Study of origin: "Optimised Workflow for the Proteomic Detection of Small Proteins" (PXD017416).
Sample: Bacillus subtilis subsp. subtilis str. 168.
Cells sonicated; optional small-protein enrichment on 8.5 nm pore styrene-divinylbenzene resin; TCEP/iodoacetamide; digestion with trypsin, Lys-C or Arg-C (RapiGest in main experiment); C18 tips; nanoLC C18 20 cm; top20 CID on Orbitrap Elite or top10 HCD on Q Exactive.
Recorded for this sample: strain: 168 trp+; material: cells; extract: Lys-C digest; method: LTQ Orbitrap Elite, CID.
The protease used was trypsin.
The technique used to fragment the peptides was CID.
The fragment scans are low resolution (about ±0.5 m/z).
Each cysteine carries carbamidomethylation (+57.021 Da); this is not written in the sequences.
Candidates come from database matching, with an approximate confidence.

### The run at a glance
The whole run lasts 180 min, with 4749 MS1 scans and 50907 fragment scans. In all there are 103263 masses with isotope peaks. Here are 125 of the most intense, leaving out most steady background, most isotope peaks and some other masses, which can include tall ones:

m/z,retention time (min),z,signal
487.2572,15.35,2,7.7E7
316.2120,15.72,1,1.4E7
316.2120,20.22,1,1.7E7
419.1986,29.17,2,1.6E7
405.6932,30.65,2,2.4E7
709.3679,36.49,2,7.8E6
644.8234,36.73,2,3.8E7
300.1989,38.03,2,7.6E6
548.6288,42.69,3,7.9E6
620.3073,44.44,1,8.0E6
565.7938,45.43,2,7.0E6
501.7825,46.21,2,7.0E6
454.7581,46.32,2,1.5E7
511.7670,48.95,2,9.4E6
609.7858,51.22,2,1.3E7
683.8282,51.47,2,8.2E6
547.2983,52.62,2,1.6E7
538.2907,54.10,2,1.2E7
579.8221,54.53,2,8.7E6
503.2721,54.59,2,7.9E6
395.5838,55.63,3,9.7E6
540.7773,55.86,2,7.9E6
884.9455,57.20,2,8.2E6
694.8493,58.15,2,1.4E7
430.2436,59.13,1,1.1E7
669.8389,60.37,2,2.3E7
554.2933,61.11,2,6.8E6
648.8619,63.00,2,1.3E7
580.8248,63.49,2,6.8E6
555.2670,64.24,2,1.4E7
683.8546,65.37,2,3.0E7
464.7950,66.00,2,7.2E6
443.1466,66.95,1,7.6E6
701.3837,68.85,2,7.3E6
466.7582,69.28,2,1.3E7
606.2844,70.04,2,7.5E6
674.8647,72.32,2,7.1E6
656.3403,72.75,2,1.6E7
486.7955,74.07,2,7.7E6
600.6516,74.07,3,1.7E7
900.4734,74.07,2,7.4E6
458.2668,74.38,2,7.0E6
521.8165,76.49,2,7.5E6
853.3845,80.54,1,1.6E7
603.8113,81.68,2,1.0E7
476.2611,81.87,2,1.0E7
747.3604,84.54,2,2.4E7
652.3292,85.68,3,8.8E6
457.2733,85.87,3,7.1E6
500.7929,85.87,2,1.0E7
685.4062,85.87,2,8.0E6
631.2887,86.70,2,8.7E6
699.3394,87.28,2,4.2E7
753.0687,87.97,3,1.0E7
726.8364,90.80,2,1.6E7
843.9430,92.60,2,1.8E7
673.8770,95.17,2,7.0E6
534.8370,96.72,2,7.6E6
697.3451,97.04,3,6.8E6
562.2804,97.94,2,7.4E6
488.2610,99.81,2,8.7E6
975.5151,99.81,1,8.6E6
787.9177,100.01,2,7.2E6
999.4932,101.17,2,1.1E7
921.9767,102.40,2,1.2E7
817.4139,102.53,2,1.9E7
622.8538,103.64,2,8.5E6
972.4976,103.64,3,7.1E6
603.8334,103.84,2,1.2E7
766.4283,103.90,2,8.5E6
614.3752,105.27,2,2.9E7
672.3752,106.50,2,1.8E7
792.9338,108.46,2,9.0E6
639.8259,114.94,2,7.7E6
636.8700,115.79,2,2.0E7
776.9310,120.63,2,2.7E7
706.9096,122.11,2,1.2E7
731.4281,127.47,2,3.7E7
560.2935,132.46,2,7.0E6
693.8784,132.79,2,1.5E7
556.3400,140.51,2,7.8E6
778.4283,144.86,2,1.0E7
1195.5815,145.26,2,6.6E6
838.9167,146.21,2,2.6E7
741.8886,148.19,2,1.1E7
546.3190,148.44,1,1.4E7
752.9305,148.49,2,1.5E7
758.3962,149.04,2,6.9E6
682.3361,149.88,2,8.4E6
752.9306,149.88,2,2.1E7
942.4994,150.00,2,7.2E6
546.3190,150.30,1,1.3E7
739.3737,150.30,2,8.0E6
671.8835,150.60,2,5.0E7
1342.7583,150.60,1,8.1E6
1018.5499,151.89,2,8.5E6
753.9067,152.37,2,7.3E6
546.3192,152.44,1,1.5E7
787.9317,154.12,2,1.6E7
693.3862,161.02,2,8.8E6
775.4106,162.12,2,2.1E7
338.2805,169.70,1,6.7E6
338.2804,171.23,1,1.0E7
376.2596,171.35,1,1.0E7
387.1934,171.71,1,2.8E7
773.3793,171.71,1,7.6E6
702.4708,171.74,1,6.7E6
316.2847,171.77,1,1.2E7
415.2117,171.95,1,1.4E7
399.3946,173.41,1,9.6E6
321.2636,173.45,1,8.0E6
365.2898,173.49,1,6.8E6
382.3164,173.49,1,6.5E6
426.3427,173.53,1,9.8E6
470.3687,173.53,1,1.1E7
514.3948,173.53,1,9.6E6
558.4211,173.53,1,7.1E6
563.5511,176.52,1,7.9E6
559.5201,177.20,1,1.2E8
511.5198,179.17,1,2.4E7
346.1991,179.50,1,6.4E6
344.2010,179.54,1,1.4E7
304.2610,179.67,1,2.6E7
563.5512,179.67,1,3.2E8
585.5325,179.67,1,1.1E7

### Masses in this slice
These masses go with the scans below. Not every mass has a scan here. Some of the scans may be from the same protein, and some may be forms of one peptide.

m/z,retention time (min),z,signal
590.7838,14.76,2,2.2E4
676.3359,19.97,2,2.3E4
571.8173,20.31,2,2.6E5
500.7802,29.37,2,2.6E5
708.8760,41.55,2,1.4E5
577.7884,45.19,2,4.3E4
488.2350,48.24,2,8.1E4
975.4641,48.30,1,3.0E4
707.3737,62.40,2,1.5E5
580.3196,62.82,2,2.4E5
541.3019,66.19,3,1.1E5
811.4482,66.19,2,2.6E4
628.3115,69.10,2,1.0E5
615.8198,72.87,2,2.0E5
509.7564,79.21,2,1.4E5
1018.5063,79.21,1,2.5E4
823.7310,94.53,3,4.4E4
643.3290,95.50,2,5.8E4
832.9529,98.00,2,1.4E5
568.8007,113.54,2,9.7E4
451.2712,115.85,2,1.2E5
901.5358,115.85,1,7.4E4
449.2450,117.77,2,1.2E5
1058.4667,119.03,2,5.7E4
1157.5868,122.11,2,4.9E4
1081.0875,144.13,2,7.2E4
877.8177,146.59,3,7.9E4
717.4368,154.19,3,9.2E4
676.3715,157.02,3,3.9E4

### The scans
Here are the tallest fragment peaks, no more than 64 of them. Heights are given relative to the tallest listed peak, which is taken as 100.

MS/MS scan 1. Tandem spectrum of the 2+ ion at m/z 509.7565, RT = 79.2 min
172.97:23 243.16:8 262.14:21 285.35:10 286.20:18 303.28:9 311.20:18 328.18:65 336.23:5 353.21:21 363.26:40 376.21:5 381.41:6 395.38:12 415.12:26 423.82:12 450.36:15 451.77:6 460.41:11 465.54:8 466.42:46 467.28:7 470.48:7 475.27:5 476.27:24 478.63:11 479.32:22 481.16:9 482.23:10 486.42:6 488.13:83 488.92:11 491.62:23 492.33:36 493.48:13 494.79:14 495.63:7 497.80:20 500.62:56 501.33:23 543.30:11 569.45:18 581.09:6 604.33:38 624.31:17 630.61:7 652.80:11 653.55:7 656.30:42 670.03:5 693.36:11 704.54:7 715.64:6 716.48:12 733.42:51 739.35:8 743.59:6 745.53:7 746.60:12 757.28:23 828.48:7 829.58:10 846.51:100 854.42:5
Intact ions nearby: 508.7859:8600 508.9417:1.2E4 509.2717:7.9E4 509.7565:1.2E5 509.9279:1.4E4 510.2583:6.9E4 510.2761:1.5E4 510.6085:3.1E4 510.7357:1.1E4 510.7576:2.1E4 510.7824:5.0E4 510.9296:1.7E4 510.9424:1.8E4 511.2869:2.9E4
Proposed peptide: [+43.0058]-ELEQLTDK - 90%
From: 5-methyltetrahydropteroyltriglutamate--homocysteine methyltransferase (metE, P80877)
Identified fragments:
- 846.51: y7
- 500.62: p-18^2
- 733.42: y6
- 656.30: b5
- 363.26: y3
- 604.33: y5
- 415.12: b3
- 476.27: y4
- 757.28: b6
- 172.97: b1
- 262.14: y2
- 286.20: b2
- 423.82: y7^2
- 543.30: b4
- 739.35: b6-18
- 828.48: y7-18
- 854.42: b7-18

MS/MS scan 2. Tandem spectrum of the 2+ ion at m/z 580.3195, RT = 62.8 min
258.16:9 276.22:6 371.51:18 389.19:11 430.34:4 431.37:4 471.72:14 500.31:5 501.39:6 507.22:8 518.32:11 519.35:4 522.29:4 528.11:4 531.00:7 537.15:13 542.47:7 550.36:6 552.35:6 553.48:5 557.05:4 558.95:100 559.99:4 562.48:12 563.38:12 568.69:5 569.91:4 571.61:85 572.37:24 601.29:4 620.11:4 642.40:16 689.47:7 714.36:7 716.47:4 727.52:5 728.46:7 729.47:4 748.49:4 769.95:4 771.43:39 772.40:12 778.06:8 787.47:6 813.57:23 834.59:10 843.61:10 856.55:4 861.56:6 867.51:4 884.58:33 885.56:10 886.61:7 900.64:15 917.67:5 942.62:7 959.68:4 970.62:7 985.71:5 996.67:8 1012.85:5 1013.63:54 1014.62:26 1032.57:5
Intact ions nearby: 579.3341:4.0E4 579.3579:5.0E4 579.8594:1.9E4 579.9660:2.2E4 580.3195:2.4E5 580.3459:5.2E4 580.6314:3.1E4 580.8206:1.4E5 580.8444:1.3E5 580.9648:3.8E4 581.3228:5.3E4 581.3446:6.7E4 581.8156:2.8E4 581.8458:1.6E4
Proposed peptide: [+43.0058]-VRLTEEIEK - 70%
From: Methionyl-tRNA formyltransferase (fmt, P94463), if the peptide is right
Identified fragments:
- 571.61: p-18^2
- 1013.63: b8
- 771.43: b6
- 884.58: b7
- 1014.62: b8 isotope
- 642.40: b5
- 772.40: b6 isotope
- 518.32: y4
- 389.19: y3
- 885.56: b7 isotope
- 258.16: y2-18
- 501.39: y4-17
- 861.56: y7
- 276.22: y2
- 867.51: b7-17
- 519.35: y4 isotope
- 748.49: y6
- 856.55: a7

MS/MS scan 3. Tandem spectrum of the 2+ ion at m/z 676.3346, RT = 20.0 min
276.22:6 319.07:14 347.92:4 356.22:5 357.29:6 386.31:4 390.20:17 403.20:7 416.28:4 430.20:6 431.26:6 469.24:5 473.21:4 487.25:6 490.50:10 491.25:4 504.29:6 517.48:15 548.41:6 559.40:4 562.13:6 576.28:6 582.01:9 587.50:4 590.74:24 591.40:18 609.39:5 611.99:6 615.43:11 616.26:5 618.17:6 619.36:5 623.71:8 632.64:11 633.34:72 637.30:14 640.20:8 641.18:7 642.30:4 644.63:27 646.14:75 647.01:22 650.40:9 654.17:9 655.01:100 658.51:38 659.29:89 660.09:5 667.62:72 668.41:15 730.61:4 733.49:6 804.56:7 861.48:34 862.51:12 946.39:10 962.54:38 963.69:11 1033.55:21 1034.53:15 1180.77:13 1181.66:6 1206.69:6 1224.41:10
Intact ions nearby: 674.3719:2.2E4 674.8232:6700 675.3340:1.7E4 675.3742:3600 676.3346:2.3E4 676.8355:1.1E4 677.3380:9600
Proposed peptide: [+43.0058]-QFATGANSEQKK - 90%
From: 5-methyltetrahydropteroyltriglutamate--homocysteine methyltransferase (metE, P80877)
Identified fragments:
- 667.62: p-18^2
- 962.54: y9
- 861.48: y8
- 590.74: y11^2
- 1033.55: y10
- 390.20: b3
- 517.48: y10^2
- 1034.53: y10 isotope
- 319.07: b2
- 1180.77: y11
- 862.51: y8 isotope
- 963.69: y9 isotope
- 582.01: y11-18^2
- 804.56: y7
- 403.20: y3
- 1181.66: y11 isotope
- 548.41: b5
- 473.21: b4-18
- 491.25: b4
- 386.31: y3-17

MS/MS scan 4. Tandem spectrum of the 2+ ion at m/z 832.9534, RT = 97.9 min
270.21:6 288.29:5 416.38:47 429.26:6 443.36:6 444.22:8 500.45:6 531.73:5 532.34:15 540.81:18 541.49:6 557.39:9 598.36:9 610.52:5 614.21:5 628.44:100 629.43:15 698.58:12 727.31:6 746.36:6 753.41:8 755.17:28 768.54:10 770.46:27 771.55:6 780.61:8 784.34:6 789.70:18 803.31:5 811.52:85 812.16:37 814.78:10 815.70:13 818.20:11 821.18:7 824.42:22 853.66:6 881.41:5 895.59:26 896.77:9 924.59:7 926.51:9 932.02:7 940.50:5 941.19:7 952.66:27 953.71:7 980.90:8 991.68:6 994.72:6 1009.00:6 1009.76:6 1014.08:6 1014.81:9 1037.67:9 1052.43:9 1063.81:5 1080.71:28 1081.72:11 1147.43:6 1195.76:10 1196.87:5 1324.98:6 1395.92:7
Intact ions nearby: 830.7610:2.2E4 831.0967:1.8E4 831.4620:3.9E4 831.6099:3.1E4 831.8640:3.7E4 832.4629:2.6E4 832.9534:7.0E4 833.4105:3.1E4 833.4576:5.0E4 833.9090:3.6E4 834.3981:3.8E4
Proposed peptide: [+43.0058]-IIAEDQGPGIPDIRK - 85%
From: Serine/threonine-protein kinase RsbT (rsbT, P42411)
Identified fragments:
- 628.44: y5
- 416.38: y3
- 1080.71: y10
- 755.17: y14^2
- 952.66: y9
- 770.46: b7
- 895.59: y8
- 540.81: y10^2
- 629.43: y5 isotope
- 698.58: y13^2
- 1081.72: y10 isotope
- 1195.76: y11
- 896.77: y8 isotope
- 1037.67: b10
- 598.36: y11^2
- 557.39: a5
- 753.41: b7-17
- 780.61: y7-18
- 953.71: y9 isotope
- 1395.92: y13
- 924.59: b9
- 270.21: b2
- 771.55: b7 isotope
- 1196.87: y11 isotope
- 610.52: y5-18

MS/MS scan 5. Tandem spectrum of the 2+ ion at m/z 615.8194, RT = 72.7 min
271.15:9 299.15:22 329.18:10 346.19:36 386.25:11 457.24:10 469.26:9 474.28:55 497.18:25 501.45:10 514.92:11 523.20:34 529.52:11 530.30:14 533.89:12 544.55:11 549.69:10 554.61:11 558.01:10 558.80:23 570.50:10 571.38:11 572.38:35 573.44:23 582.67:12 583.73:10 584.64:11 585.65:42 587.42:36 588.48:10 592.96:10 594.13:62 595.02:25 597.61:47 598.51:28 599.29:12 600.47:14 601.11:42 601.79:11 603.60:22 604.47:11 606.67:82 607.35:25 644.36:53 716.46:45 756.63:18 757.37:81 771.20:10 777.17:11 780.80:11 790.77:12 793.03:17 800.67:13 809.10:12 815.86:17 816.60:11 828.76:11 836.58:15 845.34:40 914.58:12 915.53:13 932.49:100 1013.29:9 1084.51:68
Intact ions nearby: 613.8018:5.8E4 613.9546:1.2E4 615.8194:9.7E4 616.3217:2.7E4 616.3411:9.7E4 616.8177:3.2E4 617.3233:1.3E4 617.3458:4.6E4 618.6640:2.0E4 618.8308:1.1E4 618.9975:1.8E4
Proposed peptide: [+43.0058]-AAISEEIQQAK - 85%
From: 5-methyltetrahydropteroyltriglutamate--homocysteine methyltransferase (metE, P80877)
Identified fragments:
- 932.49: y8
- 606.67: p-18^2
- 757.37: b7
- 1084.51: b10
- 474.28: y4
- 644.36: b6
- 716.46: y6
- 845.34: y7
- 587.42: y5
- 346.19: y3
- 523.20: y9^2
- 497.18: b5-18
- 558.80: y10^2
- 299.15: b3
- 386.25: b4
- 457.24: y4-17
- 588.48: y5 isotope
- 329.18: y3-17
- 271.15: a3

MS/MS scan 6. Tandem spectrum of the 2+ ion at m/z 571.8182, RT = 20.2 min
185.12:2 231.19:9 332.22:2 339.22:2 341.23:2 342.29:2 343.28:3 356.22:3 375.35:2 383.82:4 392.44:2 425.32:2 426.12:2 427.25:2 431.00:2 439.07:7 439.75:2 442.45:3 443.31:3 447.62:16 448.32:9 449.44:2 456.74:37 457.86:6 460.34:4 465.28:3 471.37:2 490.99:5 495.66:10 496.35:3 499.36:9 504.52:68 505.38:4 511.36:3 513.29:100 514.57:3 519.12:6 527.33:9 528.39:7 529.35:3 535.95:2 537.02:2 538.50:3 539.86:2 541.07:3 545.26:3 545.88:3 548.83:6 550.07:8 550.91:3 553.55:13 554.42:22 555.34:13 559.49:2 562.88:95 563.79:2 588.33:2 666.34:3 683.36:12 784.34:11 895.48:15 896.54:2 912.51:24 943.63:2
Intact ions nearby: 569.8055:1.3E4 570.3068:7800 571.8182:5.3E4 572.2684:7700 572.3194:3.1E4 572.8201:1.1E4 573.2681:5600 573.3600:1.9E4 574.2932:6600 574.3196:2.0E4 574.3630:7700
Proposed peptide: QARAQQTQLV - 98%
From: 5-methyltetrahydropteroyltriglutamate--homocysteine methyltransferase (metE, P80877)
Identified fragments:
- 513.29: b9^2
- 562.88: p-18^2
- 504.52: b9-18^2
- 456.74: b8^2
- 912.51: b8
- 895.48: b8-17
- 555.34: b5
- 683.36: b6
- 784.34: b7
- 527.33: a5
- 231.19: y2
- 460.34: y4
- 666.34: b6-17
- 356.22: b3
- 943.63: y8
- 341.23: y3-18
- 896.54: b8-17 isotope
- 339.22: b3-17

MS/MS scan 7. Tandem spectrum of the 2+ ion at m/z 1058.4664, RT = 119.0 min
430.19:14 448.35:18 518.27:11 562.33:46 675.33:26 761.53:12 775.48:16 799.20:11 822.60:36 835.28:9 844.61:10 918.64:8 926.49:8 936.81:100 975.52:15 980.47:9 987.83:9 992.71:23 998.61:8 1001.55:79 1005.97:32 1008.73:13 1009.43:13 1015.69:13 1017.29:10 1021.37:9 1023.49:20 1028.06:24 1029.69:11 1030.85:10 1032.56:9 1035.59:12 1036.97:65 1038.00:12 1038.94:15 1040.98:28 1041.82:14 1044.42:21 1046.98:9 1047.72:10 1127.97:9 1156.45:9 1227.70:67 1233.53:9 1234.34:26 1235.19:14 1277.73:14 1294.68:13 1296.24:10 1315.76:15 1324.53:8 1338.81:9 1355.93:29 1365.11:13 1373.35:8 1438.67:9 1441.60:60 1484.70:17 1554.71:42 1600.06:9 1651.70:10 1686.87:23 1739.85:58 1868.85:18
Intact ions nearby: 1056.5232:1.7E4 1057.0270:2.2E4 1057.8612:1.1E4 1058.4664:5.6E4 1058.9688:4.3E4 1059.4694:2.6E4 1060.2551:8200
Proposed peptide: [+43.0058]-AEWSDEQYQNFINAETK - 90%
From: 5-methyltetrahydropteroyltriglutamate--homocysteine methyltransferase (metE, P80877)
Identified fragments:
- 936.81: y15^2 or y8
- 1001.55: y16^2
- 1227.70: y10
- 1441.60: b11
- 1739.85: b14
- 562.33: y5
- 1554.71: b12
- 822.60: y7
- 675.33: y6
- 992.71: y16-18^2
- 1686.87: y14
- 448.35: y4
- 1868.85: b15
- 1484.70: y12
- 430.19: b3
- 1294.68: b10
- 1651.70: b13-17

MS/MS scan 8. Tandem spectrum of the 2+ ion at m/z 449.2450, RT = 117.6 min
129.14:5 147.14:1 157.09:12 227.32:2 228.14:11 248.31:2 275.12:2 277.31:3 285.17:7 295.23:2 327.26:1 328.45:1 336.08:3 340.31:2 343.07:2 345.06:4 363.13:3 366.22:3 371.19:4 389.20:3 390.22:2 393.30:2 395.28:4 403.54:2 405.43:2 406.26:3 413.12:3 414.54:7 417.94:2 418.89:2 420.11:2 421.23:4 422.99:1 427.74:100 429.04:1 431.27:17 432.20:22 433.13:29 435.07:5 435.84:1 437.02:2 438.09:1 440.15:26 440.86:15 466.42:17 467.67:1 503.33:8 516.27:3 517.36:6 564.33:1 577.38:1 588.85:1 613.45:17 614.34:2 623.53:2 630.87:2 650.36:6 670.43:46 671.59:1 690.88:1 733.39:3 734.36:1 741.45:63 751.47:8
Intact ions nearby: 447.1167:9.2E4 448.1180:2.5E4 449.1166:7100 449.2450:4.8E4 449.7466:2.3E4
Proposed peptide: [+43.0058]-LAGFAFTK - 85%
From: 5-methyltetrahydropteroyltriglutamate--homocysteine methyltransferase (metE, P80877)
Identified fragments:
- 741.45: y7
- 670.43: y6
- 440.15: p-18^2
- 432.20: b4
- 466.42: y4
- 613.45: y5
- 157.09: b1
- 228.14: b2
- 503.33: b5
- 751.47: b7
- 285.17: b3
- 650.36: b6
- 395.28: y3
- 733.39: b7-18
- 614.34: y5 isotope
- 734.36: b7-18 isotope
- 671.59: y6 isotope

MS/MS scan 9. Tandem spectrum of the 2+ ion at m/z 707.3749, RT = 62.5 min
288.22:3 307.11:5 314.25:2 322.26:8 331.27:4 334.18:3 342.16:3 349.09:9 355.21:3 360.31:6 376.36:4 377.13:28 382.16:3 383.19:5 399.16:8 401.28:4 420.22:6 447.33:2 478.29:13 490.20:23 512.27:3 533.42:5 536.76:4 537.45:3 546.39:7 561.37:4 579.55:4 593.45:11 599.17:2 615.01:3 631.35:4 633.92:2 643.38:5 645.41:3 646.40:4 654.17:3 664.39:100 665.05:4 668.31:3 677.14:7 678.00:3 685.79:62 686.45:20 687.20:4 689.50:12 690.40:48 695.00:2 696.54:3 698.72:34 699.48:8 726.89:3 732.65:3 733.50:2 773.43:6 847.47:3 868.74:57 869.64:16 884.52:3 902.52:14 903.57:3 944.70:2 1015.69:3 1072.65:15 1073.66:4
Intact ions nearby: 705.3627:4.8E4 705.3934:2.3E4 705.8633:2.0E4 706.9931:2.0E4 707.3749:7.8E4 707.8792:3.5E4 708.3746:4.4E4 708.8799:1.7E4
Proposed peptide: [+43.0058]-GQIGIEQVADRGK - 85%
From: Serine/threonine-protein kinase RsbT (rsbT, P42411)
Identified fragments:
- 698.72: p-18^2
- 1072.65: y10
- 902.52: y8
- 593.45: y11^2
- 399.16: b4
- 546.39: y5
- 360.31: y3
- 773.43: y7
- 1073.66: y10 isotope
- 903.57: y8 isotope
- 512.27: b5
- 645.41: y6
- 382.16: b4-17
- 884.52: y8-18
- 1015.69: y9
- 342.16: b3
- 314.25: a3

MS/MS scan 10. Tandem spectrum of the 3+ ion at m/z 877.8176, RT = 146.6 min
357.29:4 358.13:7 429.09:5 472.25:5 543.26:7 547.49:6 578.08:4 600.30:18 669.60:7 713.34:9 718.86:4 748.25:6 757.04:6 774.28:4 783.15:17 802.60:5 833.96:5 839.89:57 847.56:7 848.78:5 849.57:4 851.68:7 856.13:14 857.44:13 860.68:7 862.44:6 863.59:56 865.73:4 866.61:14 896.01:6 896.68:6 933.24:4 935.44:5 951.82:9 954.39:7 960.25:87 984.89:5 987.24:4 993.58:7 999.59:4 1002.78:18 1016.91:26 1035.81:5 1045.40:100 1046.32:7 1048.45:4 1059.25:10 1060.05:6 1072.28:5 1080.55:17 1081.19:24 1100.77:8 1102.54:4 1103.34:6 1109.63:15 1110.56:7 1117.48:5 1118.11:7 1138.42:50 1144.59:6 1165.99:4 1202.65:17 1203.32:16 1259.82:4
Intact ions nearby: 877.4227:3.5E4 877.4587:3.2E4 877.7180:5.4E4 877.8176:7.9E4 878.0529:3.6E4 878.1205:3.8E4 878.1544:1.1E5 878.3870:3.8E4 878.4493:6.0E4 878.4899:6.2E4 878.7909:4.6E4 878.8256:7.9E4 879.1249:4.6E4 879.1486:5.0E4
Proposed peptide: [+43.0058]-ALEDAGIQIIQVDEPALREGLPLK - 85%
From: 5-methyltetrahydropteroyltriglutamate--homocysteine methyltransferase (metE, P80877)
Identified fragments:
- 1045.40: y19^2
- 960.25: y17^2
- 839.89: y15^2 or y23^3
- 1138.42: y21^2 or b21^2
- 1016.91: y18^2
- 600.30: b6
- 1080.55: y20^2
- 783.15: y14^2
- 1202.65: y22^2
- 713.34: b7
- 954.39: b9
- 669.60: y12^2
- 543.26: b5
- 896.01: y16^2
- 472.25: b4
- 718.86: y13^2

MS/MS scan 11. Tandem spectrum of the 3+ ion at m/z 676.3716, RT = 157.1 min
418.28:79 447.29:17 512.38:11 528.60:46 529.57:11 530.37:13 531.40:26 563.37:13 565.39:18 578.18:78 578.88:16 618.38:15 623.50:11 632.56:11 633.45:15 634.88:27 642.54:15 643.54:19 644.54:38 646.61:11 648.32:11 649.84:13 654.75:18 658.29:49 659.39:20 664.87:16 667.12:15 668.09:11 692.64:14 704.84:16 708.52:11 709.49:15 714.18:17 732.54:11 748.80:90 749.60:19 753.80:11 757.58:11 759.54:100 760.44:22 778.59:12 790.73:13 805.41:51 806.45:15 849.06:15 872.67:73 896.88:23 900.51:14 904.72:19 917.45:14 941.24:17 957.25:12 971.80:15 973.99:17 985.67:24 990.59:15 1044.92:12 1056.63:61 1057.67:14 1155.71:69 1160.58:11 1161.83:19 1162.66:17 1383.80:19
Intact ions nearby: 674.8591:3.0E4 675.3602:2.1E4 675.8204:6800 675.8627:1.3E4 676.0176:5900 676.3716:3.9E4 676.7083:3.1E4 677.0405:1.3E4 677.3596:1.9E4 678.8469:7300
Proposed peptide: [+43.0058]-ADLEERLDAVLDILSIAK - 35%; or [+43.0058]-ADLEERLDAVLDIISIAK - 35%
From: 5-methyltetrahydropteroyltriglutamate--homocysteine methyltransferase (metE, P80877), if the peptide is right
Identified fragments, taking the likeliest candidate:
- 759.54: y7
- 748.80: b13^2
- 418.28: y4
- 578.18: b10^2
- 872.67: y8
- 1155.71: b10
- 1056.63: b9
- 805.41: b14^2
- 528.60: b9^2
- 644.54: y6
- 634.88: b11^2
- 531.40: y5
- 985.67: b8
- 760.44: y7 isotope
- 1383.80: b12
- 714.18: y13^2
- 941.24: b17^2
- 971.80: y9
- 849.06: b15^2
- 692.64: b12^2
- 1057.67: b9 isotope
- 957.25: y17^2
- 778.59: y14^2
- 757.58: b6

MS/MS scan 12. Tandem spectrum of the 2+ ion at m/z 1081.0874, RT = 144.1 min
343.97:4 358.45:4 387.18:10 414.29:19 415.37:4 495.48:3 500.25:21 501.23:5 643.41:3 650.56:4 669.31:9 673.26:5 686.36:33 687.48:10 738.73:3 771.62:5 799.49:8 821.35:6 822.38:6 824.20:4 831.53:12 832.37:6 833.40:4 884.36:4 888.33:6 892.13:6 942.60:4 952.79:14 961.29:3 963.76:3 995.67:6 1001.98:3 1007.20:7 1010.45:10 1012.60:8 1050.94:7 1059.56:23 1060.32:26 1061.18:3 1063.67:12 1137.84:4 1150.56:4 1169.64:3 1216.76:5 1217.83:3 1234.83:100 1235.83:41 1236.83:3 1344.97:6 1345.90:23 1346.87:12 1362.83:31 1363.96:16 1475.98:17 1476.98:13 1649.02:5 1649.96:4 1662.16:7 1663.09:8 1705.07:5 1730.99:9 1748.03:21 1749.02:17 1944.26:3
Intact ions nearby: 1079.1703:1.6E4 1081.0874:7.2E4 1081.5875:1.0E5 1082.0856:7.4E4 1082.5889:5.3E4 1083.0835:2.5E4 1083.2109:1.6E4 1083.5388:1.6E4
Proposed peptide: [+43.0058]-VDELWIQPSSSLLHVPVAK - 90%
From: 5-methyltetrahydropteroyltriglutamate--homocysteine methyltransferase (metE, P80877)
Identified fragments:
- 1234.83: y12
- 1235.83: y12 isotope
- 686.36: b5
- 1362.83: y13
- 500.25: b4
- 1748.03: b15
- 414.29: y4
- 1475.98: y14
- 1749.02: b15 isotope
- 1363.96: y13 isotope
- 952.79: y17^2
- 1476.98: y14 isotope
- 831.53: y15^2
- 1010.45: y18^2
- 387.18: b3
- 687.48: b5 isotope
- 669.31: b5-17
- 1730.99: b15-17
- 799.49: b6
- 1649.02: b14
- 501.23: b4 isotope
- 1216.76: y12-18
- 650.56: y6
- 1649.96: b14 isotope
- 1137.84: y11
- 415.37: y4 isotope
- 495.48: y5-18
- 1944.26: b17

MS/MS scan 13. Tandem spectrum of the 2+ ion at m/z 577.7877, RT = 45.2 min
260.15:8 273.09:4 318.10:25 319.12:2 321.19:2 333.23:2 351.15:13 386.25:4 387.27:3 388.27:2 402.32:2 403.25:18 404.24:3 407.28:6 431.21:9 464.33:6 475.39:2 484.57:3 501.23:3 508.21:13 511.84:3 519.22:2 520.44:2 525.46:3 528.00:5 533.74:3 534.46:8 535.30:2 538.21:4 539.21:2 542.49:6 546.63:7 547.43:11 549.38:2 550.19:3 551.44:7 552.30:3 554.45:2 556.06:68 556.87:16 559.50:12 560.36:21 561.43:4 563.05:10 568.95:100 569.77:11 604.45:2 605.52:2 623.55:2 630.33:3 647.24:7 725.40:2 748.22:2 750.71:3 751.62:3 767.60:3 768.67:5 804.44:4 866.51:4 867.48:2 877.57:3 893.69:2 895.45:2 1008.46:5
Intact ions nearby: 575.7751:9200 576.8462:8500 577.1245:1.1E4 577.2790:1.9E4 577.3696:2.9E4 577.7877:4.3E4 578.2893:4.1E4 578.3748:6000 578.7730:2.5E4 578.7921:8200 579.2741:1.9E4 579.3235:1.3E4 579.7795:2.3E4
Proposed peptide: [+43.0058]-GSTDKDTFLK - 80%
From: 5-methyltetrahydropteroyltriglutamate--homocysteine methyltransferase (metE, P80877), if the peptide is right
Identified fragments:
- 568.95: p-18^2
- 508.21: y4
- 260.15: y2
- 647.24: b6
- 407.28: y3
- 1008.46: b9
- 866.51: y7
- 748.22: b7
- 895.45: b8
- 867.48: y7 isotope

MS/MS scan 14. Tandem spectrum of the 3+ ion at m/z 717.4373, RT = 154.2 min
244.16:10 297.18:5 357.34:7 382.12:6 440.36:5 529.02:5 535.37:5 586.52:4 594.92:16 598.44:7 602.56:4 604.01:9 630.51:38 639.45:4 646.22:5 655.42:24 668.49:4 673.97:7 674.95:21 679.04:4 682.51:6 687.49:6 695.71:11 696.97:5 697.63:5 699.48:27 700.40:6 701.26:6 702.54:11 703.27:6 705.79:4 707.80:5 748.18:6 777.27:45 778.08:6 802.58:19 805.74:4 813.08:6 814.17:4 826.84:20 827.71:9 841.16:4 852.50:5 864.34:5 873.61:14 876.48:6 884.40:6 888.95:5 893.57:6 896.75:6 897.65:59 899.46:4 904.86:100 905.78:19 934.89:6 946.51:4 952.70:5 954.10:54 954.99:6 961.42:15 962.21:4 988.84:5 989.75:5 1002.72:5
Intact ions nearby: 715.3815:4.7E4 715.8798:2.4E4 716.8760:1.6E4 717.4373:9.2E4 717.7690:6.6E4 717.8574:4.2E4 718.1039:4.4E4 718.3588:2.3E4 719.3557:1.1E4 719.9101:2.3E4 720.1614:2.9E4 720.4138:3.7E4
Proposed peptide: [+43.0058]-VLALKPDLIVTAAFGQILPK - 85%
From: Methionyl-tRNA formyltransferase (fmt, P94463)
Identified fragments:
- 897.65: b17^2
- 954.10: b18^2
- 777.27: b15^2
- 630.51: b12-18^2
- 655.42: y6
- 674.95: b13^2
- 802.58: y7
- 594.92: b11-18^2
- 873.61: y8
- 244.16: y2
- 604.01: b11^2
- 598.44: y5
- 357.34: y3
- 893.57: b8
- 1002.72: b19^2
- 440.36: b4
- 639.45: b12^2
- 841.16: b16^2

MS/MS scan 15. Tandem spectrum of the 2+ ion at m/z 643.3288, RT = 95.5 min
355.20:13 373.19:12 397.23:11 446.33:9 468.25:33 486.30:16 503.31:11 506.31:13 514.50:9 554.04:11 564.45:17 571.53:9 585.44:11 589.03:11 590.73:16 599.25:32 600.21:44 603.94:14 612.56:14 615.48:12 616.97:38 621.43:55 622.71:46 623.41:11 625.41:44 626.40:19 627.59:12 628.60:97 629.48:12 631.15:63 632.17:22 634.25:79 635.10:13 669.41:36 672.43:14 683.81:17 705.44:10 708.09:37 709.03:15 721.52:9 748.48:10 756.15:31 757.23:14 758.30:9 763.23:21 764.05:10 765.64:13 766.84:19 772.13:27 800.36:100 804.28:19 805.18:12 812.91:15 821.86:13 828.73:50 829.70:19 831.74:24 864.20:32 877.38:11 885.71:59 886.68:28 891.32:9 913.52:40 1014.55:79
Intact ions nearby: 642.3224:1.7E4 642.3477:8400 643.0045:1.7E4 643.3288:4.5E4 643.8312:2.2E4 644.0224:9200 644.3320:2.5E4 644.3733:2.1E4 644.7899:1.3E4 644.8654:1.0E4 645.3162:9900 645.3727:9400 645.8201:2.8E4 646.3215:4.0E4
Proposed peptide: TGITIMYMVEK - 99%
From: Methionyl-tRNA formyltransferase (fmt, P94463)
Identified fragments:
- 800.36: y6
- 1014.55: y8
- 634.25: p-18^2
- 913.52: y7
- 669.41: y5
- 564.45: y9^2
- 486.30: b5
- 355.20: b4-18
- 506.31: y4
- 373.19: b4

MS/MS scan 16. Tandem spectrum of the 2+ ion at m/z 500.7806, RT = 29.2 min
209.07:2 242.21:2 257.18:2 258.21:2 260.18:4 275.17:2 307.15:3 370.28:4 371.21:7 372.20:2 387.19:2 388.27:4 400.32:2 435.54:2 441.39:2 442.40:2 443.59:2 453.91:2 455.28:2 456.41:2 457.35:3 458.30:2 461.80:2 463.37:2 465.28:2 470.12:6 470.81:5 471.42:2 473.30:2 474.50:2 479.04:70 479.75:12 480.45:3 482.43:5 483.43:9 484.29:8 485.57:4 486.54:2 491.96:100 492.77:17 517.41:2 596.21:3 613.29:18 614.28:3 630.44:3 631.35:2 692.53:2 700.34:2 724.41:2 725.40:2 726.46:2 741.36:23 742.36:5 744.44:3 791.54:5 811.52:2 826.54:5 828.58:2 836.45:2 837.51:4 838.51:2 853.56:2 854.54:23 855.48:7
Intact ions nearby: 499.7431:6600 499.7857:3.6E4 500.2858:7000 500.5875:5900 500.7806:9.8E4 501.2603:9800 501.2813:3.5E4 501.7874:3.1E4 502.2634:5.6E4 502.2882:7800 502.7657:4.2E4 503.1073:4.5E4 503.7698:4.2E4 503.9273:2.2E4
Proposed peptide: [+43.0058]-GRNLEQLK - 85%
From: 5-methyltetrahydropteroyltriglutamate--homocysteine methyltransferase (metE, P80877)
Identified fragments:
- 491.96: p-18^2
- 854.54: b7
- 741.36: b6
- 613.29: b5
- 484.29: b4
- 855.48: b7 isotope
- 742.36: b6 isotope
- 388.27: y3
- 260.18: y2
- 837.51: b7-17
- 370.28: y3-18
- 614.28: b5 isotope
- 630.44: y5
- 744.44: y6
- 596.21: b5-17
- 242.21: y2-18
- 724.41: b6-17
- 726.46: y6-18
- 257.18: b2
- 838.51: b7-17 isotope

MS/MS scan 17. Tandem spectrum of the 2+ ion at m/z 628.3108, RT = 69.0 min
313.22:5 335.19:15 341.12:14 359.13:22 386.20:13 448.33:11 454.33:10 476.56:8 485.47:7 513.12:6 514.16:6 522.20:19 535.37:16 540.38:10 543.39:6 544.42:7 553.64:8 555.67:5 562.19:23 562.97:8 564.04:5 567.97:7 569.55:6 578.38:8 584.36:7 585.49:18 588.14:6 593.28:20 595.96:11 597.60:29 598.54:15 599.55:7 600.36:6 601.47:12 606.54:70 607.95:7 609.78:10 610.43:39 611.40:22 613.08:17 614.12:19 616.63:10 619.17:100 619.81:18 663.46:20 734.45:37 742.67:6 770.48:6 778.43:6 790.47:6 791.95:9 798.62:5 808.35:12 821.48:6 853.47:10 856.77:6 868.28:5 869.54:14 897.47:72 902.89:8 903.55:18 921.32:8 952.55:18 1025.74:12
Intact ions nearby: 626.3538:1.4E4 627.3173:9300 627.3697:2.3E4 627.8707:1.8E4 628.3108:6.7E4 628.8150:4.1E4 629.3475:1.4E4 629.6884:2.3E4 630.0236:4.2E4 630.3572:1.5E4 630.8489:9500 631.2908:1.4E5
Proposed peptide: [+43.0058]-DTVYAQSLTSK - 80%
From: 5-methyltetrahydropteroyltriglutamate--homocysteine methyltransferase (metE, P80877), if the peptide is right
Identified fragments:
- 619.17: p-18^2
- 897.47: y8
- 734.45: y7
- 359.13: b3
- 663.46: y6
- 593.28: b5
- 522.20: b4
- 535.37: y5
- 335.19: y3
- 341.12: b3-18
- 808.35: b7
- 448.33: y4
- 921.32: b8
- 790.47: b7-18

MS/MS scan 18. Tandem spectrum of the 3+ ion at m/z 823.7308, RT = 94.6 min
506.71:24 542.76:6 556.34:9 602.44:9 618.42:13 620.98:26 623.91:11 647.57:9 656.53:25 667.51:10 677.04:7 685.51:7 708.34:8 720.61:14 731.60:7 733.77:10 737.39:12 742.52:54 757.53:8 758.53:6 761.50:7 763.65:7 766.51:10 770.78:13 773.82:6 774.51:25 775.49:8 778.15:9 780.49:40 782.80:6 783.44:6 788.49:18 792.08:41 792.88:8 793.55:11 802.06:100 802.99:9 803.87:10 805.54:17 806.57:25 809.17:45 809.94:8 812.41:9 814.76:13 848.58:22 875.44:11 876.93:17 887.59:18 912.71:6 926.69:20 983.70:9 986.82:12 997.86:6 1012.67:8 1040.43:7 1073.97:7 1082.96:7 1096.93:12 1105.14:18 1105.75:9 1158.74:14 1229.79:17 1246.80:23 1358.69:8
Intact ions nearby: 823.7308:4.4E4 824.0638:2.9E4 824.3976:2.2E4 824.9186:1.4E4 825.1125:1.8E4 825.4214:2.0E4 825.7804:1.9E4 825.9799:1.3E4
Proposed peptide: [+43.0058]-GEDFVRGAHVEAGDVLGVNNEKN - 65%
From: Methionyl-tRNA formyltransferase (fmt, P94463), if the peptide is right
Identified fragments:
- 742.52: b14^2
- 792.08: b15^2
- 620.98: b11^2
- 774.51: y7
- 656.53: b12^2
- 848.58: b16^2
- 926.69: b18^2
- 887.59: y8
- 1105.14: b21^2
- 876.93: b17^2
- 1229.79: y12
- 720.61: y14-18^2
- 1158.74: y11
- 618.42: y5
- 737.39: b21^3
- 875.44: b8
- 556.34: b10^2 or y16^3
- 647.57: b12-18^2
- 983.70: b19^2
- 1358.69: y13
- 775.49: y7 isotope
- 757.53: y7-17
- 1012.67: b9

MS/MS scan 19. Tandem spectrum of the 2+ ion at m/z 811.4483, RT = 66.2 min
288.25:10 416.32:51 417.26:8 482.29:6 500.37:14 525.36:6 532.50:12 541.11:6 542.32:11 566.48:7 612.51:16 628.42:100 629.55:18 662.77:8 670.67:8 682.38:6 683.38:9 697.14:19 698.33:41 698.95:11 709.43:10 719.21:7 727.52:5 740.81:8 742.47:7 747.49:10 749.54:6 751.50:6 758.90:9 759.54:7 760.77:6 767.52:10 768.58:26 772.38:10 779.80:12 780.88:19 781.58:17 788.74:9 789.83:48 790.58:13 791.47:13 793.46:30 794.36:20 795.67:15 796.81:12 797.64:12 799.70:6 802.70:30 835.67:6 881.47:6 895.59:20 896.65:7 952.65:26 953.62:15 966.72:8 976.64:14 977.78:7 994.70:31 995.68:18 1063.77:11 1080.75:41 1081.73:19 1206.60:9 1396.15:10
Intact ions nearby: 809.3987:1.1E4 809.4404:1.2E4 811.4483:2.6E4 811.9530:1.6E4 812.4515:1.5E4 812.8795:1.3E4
Compared with scan 4, the neutral mass is about 43.01 Da lighter. Recurring here: scan 4's y3, y5, y8, y9, y10, y10^2 and y13^2. Shifted by that mass: scan 4's b7 to 727.52, b9 to 881.47, b10 to 994.70.
Proposed peptide: IIAEDQGPGIPDIRK - 99%
From: Serine/threonine-protein kinase RsbT (rsbT, P42411)
Identified fragments:
- 628.42: y5
- 416.32: y3
- 1080.75: y10
- 698.33: y13^2
- 994.70: b10
- 802.70: p-18^2
- 952.65: y9
- 895.59: y8
- 1081.73: y10 isotope
- 995.68: b10 isotope
- 629.55: y5 isotope
- 781.58: y7-17
- 953.62: y9 isotope
- 976.64: b10-18
- 542.32: b5
- 709.43: b7-18
- 1206.60: b12
- 417.26: y3 isotope
- 977.78: b10-18 isotope
- 896.65: y8 isotope
- 541.11: y10^2
- 881.47: b9
- 525.36: b5-17
- 727.52: b7

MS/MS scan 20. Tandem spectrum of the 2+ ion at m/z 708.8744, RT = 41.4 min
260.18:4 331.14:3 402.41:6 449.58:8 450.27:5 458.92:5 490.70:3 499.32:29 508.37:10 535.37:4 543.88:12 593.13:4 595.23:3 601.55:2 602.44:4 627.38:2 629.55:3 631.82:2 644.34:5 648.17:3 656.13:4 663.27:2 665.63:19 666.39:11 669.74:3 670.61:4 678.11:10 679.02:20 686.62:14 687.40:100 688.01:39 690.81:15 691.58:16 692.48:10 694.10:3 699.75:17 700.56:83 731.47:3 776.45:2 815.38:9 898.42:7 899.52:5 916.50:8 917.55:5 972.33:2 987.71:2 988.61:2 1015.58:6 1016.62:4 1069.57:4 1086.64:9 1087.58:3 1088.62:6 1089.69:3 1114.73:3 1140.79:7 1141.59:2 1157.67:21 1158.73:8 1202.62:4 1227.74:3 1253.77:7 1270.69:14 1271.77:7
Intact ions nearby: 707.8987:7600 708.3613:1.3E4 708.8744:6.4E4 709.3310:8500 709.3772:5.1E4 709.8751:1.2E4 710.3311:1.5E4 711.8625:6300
Proposed peptide: [+43.0058]-TRQQEETVAALK - 65%
From: 5-methyltetrahydropteroyltriglutamate--homocysteine methyltransferase (metE, P80877), if the peptide is right
Identified fragments:
- 499.32: b8-18^2
- 1157.67: b10
- 699.75: p-18^2
- 1270.69: b11
- 543.88: b9^2
- 508.37: b8^2
- 1086.64: b9
- 815.38: b6
- 916.50: b7
- 1158.73: b10 isotope
- 1253.77: b11-17
- 1271.77: b11 isotope
- 898.42: b7-18
- 402.41: y4
- 1015.58: b8
- 917.55: b7 isotope
- 602.44: y6
- 260.18: y2
- 1016.62: b8 isotope
- 1069.57: b9-17
- 1087.58: b9 isotope
- 731.47: y7

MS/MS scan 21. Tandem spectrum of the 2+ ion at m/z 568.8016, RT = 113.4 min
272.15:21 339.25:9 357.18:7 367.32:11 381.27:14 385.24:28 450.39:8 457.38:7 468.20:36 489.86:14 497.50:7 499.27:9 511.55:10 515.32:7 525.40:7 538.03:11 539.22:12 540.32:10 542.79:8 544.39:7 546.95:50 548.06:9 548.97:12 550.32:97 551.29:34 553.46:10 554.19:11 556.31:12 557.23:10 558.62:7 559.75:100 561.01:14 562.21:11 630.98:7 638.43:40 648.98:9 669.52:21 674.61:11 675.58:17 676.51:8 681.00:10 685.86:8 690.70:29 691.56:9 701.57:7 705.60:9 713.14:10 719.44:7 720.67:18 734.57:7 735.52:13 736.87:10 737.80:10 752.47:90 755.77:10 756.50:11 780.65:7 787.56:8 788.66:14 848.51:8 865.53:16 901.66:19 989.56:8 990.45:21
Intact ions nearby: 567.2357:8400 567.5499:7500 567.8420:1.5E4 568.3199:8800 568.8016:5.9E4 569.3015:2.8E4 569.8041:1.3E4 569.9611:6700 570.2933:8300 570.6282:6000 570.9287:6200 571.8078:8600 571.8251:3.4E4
Proposed peptide: [+43.0058]-DLLNGLSYAK - 85%
From: 5-methyltetrahydropteroyltriglutamate--homocysteine methyltransferase (metE, P80877)
Identified fragments:
- 559.75: p-18^2
- 752.47: y7
- 638.43: y6
- 468.20: y4
- 385.24: b3
- 272.15: b2
- 990.45: b9
- 669.52: b6
- 865.53: y8
- 381.27: y3
- 489.86: y9^2
- 556.31: b5
- 756.50: b7
- 367.32: b3-18
- 499.27: b4
- 848.51: y8-17
- 357.18: a3
- 734.57: y7-18

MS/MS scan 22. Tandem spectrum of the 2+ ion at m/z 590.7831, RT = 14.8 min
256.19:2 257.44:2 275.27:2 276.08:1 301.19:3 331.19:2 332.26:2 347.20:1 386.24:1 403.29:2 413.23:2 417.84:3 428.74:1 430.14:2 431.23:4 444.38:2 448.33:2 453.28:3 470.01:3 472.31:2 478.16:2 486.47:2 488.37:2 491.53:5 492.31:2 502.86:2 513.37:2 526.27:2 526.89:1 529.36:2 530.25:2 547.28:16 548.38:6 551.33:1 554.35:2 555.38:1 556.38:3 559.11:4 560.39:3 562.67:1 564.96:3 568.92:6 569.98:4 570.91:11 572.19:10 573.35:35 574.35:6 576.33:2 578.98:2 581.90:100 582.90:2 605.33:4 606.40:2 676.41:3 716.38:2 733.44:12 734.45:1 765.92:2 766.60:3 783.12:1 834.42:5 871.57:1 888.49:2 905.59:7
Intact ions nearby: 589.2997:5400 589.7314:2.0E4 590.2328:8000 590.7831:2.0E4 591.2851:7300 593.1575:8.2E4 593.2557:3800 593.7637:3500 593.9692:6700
Proposed peptide: QFATGANSEQK - 99%
From: 5-methyltetrahydropteroyltriglutamate--homocysteine methyltransferase (metE, P80877)
Identified fragments:
- 581.90: p-18^2
- 733.44: y7
- 905.59: y9
- 834.42: y8
- 605.33: y5
- 431.23: b4-17
- 676.41: y6
- 417.84: y8^2
- 453.28: y9^2
- 488.37: b5-17
- 734.45: y7 isotope

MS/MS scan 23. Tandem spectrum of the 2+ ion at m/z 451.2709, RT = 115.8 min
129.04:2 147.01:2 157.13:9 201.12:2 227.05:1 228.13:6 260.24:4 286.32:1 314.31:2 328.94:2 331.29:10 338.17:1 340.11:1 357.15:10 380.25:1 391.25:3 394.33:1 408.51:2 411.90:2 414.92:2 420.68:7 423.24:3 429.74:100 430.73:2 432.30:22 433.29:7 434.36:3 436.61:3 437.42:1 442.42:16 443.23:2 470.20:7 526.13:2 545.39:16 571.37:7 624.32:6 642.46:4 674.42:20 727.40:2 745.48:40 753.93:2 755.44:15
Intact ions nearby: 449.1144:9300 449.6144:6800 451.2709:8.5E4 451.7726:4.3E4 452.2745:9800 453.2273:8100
Proposed peptide: [+43.0058]-LAELTALK - 85%
From: 5-methyltetrahydropteroyltriglutamate--homocysteine methyltransferase (metE, P80877)
Identified fragments:
- 745.48: y7
- 432.30: y4
- 674.42: y6
- 545.39: y5
- 442.42: p-18^2
- 755.44: b7
- 357.15: b3
- 331.29: y3
- 157.13: b1
- 571.37: b5
- 470.20: b4
- 433.29: y4 isotope
- 228.13: b2
- 624.32: b6-18
- 642.46: b6
- 260.24: y2
- 314.31: y3-17
- 147.01: y1

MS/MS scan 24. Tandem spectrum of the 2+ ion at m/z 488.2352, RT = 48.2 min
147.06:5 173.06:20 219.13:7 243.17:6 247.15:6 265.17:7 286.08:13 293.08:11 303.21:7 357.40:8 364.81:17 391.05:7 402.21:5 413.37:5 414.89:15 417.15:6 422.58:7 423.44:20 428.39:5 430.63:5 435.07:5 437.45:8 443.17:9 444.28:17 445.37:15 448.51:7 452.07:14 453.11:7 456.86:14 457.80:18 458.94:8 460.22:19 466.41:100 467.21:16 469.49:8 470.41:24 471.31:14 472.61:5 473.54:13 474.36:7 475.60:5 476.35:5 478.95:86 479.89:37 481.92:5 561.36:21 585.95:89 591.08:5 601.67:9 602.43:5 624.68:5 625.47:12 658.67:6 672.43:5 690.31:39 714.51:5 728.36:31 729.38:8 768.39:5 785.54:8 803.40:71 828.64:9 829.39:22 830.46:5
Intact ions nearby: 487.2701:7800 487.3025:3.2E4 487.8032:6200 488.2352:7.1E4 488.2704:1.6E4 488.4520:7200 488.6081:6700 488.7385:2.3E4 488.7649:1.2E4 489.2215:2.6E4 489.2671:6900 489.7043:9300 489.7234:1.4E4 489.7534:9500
Proposed peptide: [+43.0058]-ELEEEGVK - 90%
From: 5-methyltetrahydropteroyltriglutamate--homocysteine methyltransferase (metE, P80877)
Identified fragments:
- 478.95: p-18^2
- 803.40: y7
- 690.31: y6
- 829.39: b7
- 561.36: y5
- 173.06: b1
- 286.08: b2
- 303.21: y3
- 402.21: y7^2
- 147.06: y1
- 830.46: b7 isotope

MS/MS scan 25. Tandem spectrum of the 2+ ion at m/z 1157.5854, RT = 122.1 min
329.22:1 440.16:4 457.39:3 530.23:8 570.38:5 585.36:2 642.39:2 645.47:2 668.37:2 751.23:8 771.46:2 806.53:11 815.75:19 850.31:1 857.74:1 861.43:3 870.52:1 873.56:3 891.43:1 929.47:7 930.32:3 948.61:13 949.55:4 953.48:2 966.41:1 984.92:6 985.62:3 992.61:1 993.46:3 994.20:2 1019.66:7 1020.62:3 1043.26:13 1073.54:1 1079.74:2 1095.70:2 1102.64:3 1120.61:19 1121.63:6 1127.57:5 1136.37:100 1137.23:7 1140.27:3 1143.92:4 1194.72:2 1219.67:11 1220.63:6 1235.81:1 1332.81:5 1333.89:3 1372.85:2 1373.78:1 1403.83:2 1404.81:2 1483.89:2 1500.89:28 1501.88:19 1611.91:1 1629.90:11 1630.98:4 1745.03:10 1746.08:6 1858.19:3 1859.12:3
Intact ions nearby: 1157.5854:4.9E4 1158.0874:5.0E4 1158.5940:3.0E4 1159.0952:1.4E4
Proposed peptide: [+43.0058]-WVQIDEPALVTASSEDVRGAK - 85%
From: 5-methyltetrahydropteroyltriglutamate--homocysteine methyltransferase (metE, P80877)
Identified fragments:
- 1500.89: y15
- 815.75: y16^2
- 1120.61: y11
- 1501.88: y15 isotope
- 1043.26: y20^2
- 948.61: y9
- 806.53: y16-18^2
- 1629.90: y16
- 1219.67: y12
- 1745.03: y17
- 751.23: y15^2
- 1019.66: y10
- 929.47: y18^2
- 1121.63: y11 isotope
- 1746.08: y17 isotope
- 1220.63: y12 isotope
- 1332.81: y13
- 570.38: b4
- 949.55: y9 isotope
- 1630.98: y16 isotope
- 440.16: b3-17
- 861.43: y8
- 1020.62: y10 isotope
- 457.39: b3
- 1102.64: y11-18
- 1333.89: y13 isotope
- 1403.83: y14
- 1095.70: b9
- 645.47: y6
- 1194.72: b10
- 668.37: b5-17
- 1404.81: y14 isotope
- 1611.91: y16-18
- 329.22: b2

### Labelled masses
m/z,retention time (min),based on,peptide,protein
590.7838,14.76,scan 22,QFATGANSEQK,metE
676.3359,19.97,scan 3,[+43.0058]-QFATGANSEQKK,metE
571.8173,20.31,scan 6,QARAQQTQLV,metE
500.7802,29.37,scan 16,[+43.0058]-GRNLEQLK,metE
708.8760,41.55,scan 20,[+43.0058]-TRQQEETVAALK (uncertain),"metE, if the peptide is right"
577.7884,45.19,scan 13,[+43.0058]-GSTDKDTFLK (uncertain),"metE, if the peptide is right"
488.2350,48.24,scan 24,[+43.0058]-ELEEEGVK,metE
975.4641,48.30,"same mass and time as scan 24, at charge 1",[+43.0058]-ELEEEGVK,metE
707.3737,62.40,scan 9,[+43.0058]-GQIGIEQVADRGK,rsbT
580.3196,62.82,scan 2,[+43.0058]-VRLTEEIEK (uncertain),"fmt, if the peptide is right"
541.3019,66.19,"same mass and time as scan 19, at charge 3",IIAEDQGPGIPDIRK,rsbT
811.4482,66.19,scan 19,IIAEDQGPGIPDIRK,rsbT
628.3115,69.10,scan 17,[+43.0058]-DTVYAQSLTSK (uncertain),"metE, if the peptide is right"
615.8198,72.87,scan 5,[+43.0058]-AAISEEIQQAK,metE
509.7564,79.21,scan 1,[+43.0058]-ELEQLTDK,metE
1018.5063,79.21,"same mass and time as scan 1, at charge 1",[+43.0058]-ELEQLTDK,metE
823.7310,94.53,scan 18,[+43.0058]-GEDFVRGAHVEAGDVLGVNNEKN (uncertain),"fmt, if the peptide is right"
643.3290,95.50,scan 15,TGITIMYMVEK,fmt
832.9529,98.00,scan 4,[+43.0058]-IIAEDQGPGIPDIRK,rsbT
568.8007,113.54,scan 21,[+43.0058]-DLLNGLSYAK,metE
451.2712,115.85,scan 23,[+43.0058]-LAELTALK,metE
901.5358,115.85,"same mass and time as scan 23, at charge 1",[+43.0058]-LAELTALK,metE
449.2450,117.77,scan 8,[+43.0058]-LAGFAFTK,metE
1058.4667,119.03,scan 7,[+43.0058]-AEWSDEQYQNFINAETK,metE
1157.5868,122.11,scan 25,[+43.0058]-WVQIDEPALVTASSEDVRGAK,metE
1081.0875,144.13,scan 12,[+43.0058]-VDELWIQPSSSLLHVPVAK,metE
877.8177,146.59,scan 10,[+43.0058]-ALEDAGIQIIQVDEPALREGLPLK,metE
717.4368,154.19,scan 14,[+43.0058]-VLALKPDLIVTAAFGQILPK,fmt
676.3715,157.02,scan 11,[+43.0058]-ADLEERLDAVLDILSIAK (only a guess),"metE, if the peptide is right"

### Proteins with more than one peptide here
- Scans 1, 3, 5, 6, 7, 8, 10, 12, 16, 21, 22, 23, 24 and 25: 14 peptides of 5-methyltetrahydropteroyltriglutamate--homocysteine methyltransferase (metE, P80877). These scans cover residues 192-220, 267-274, 315-333, 342-351, 354-361, 369-379, 387-406, 454-470, 502-509, 591-614 and 753-762 of its 762 residues. Scans 11, 13, 17 and 20 may belong here too.
- Scans 4, 9 and 19: 2 peptides of Serine/threonine-protein kinase RsbT (rsbT, P42411). These scans cover residues 57-69 and 74-88 of its 133 residues.
- Scans 14 and 15: 2 peptides of Methionyl-tRNA formyltransferase (fmt, P94463). These scans cover residues 75-94 and 132-142 of its 317 residues. Scans 2 and 18 may belong here too.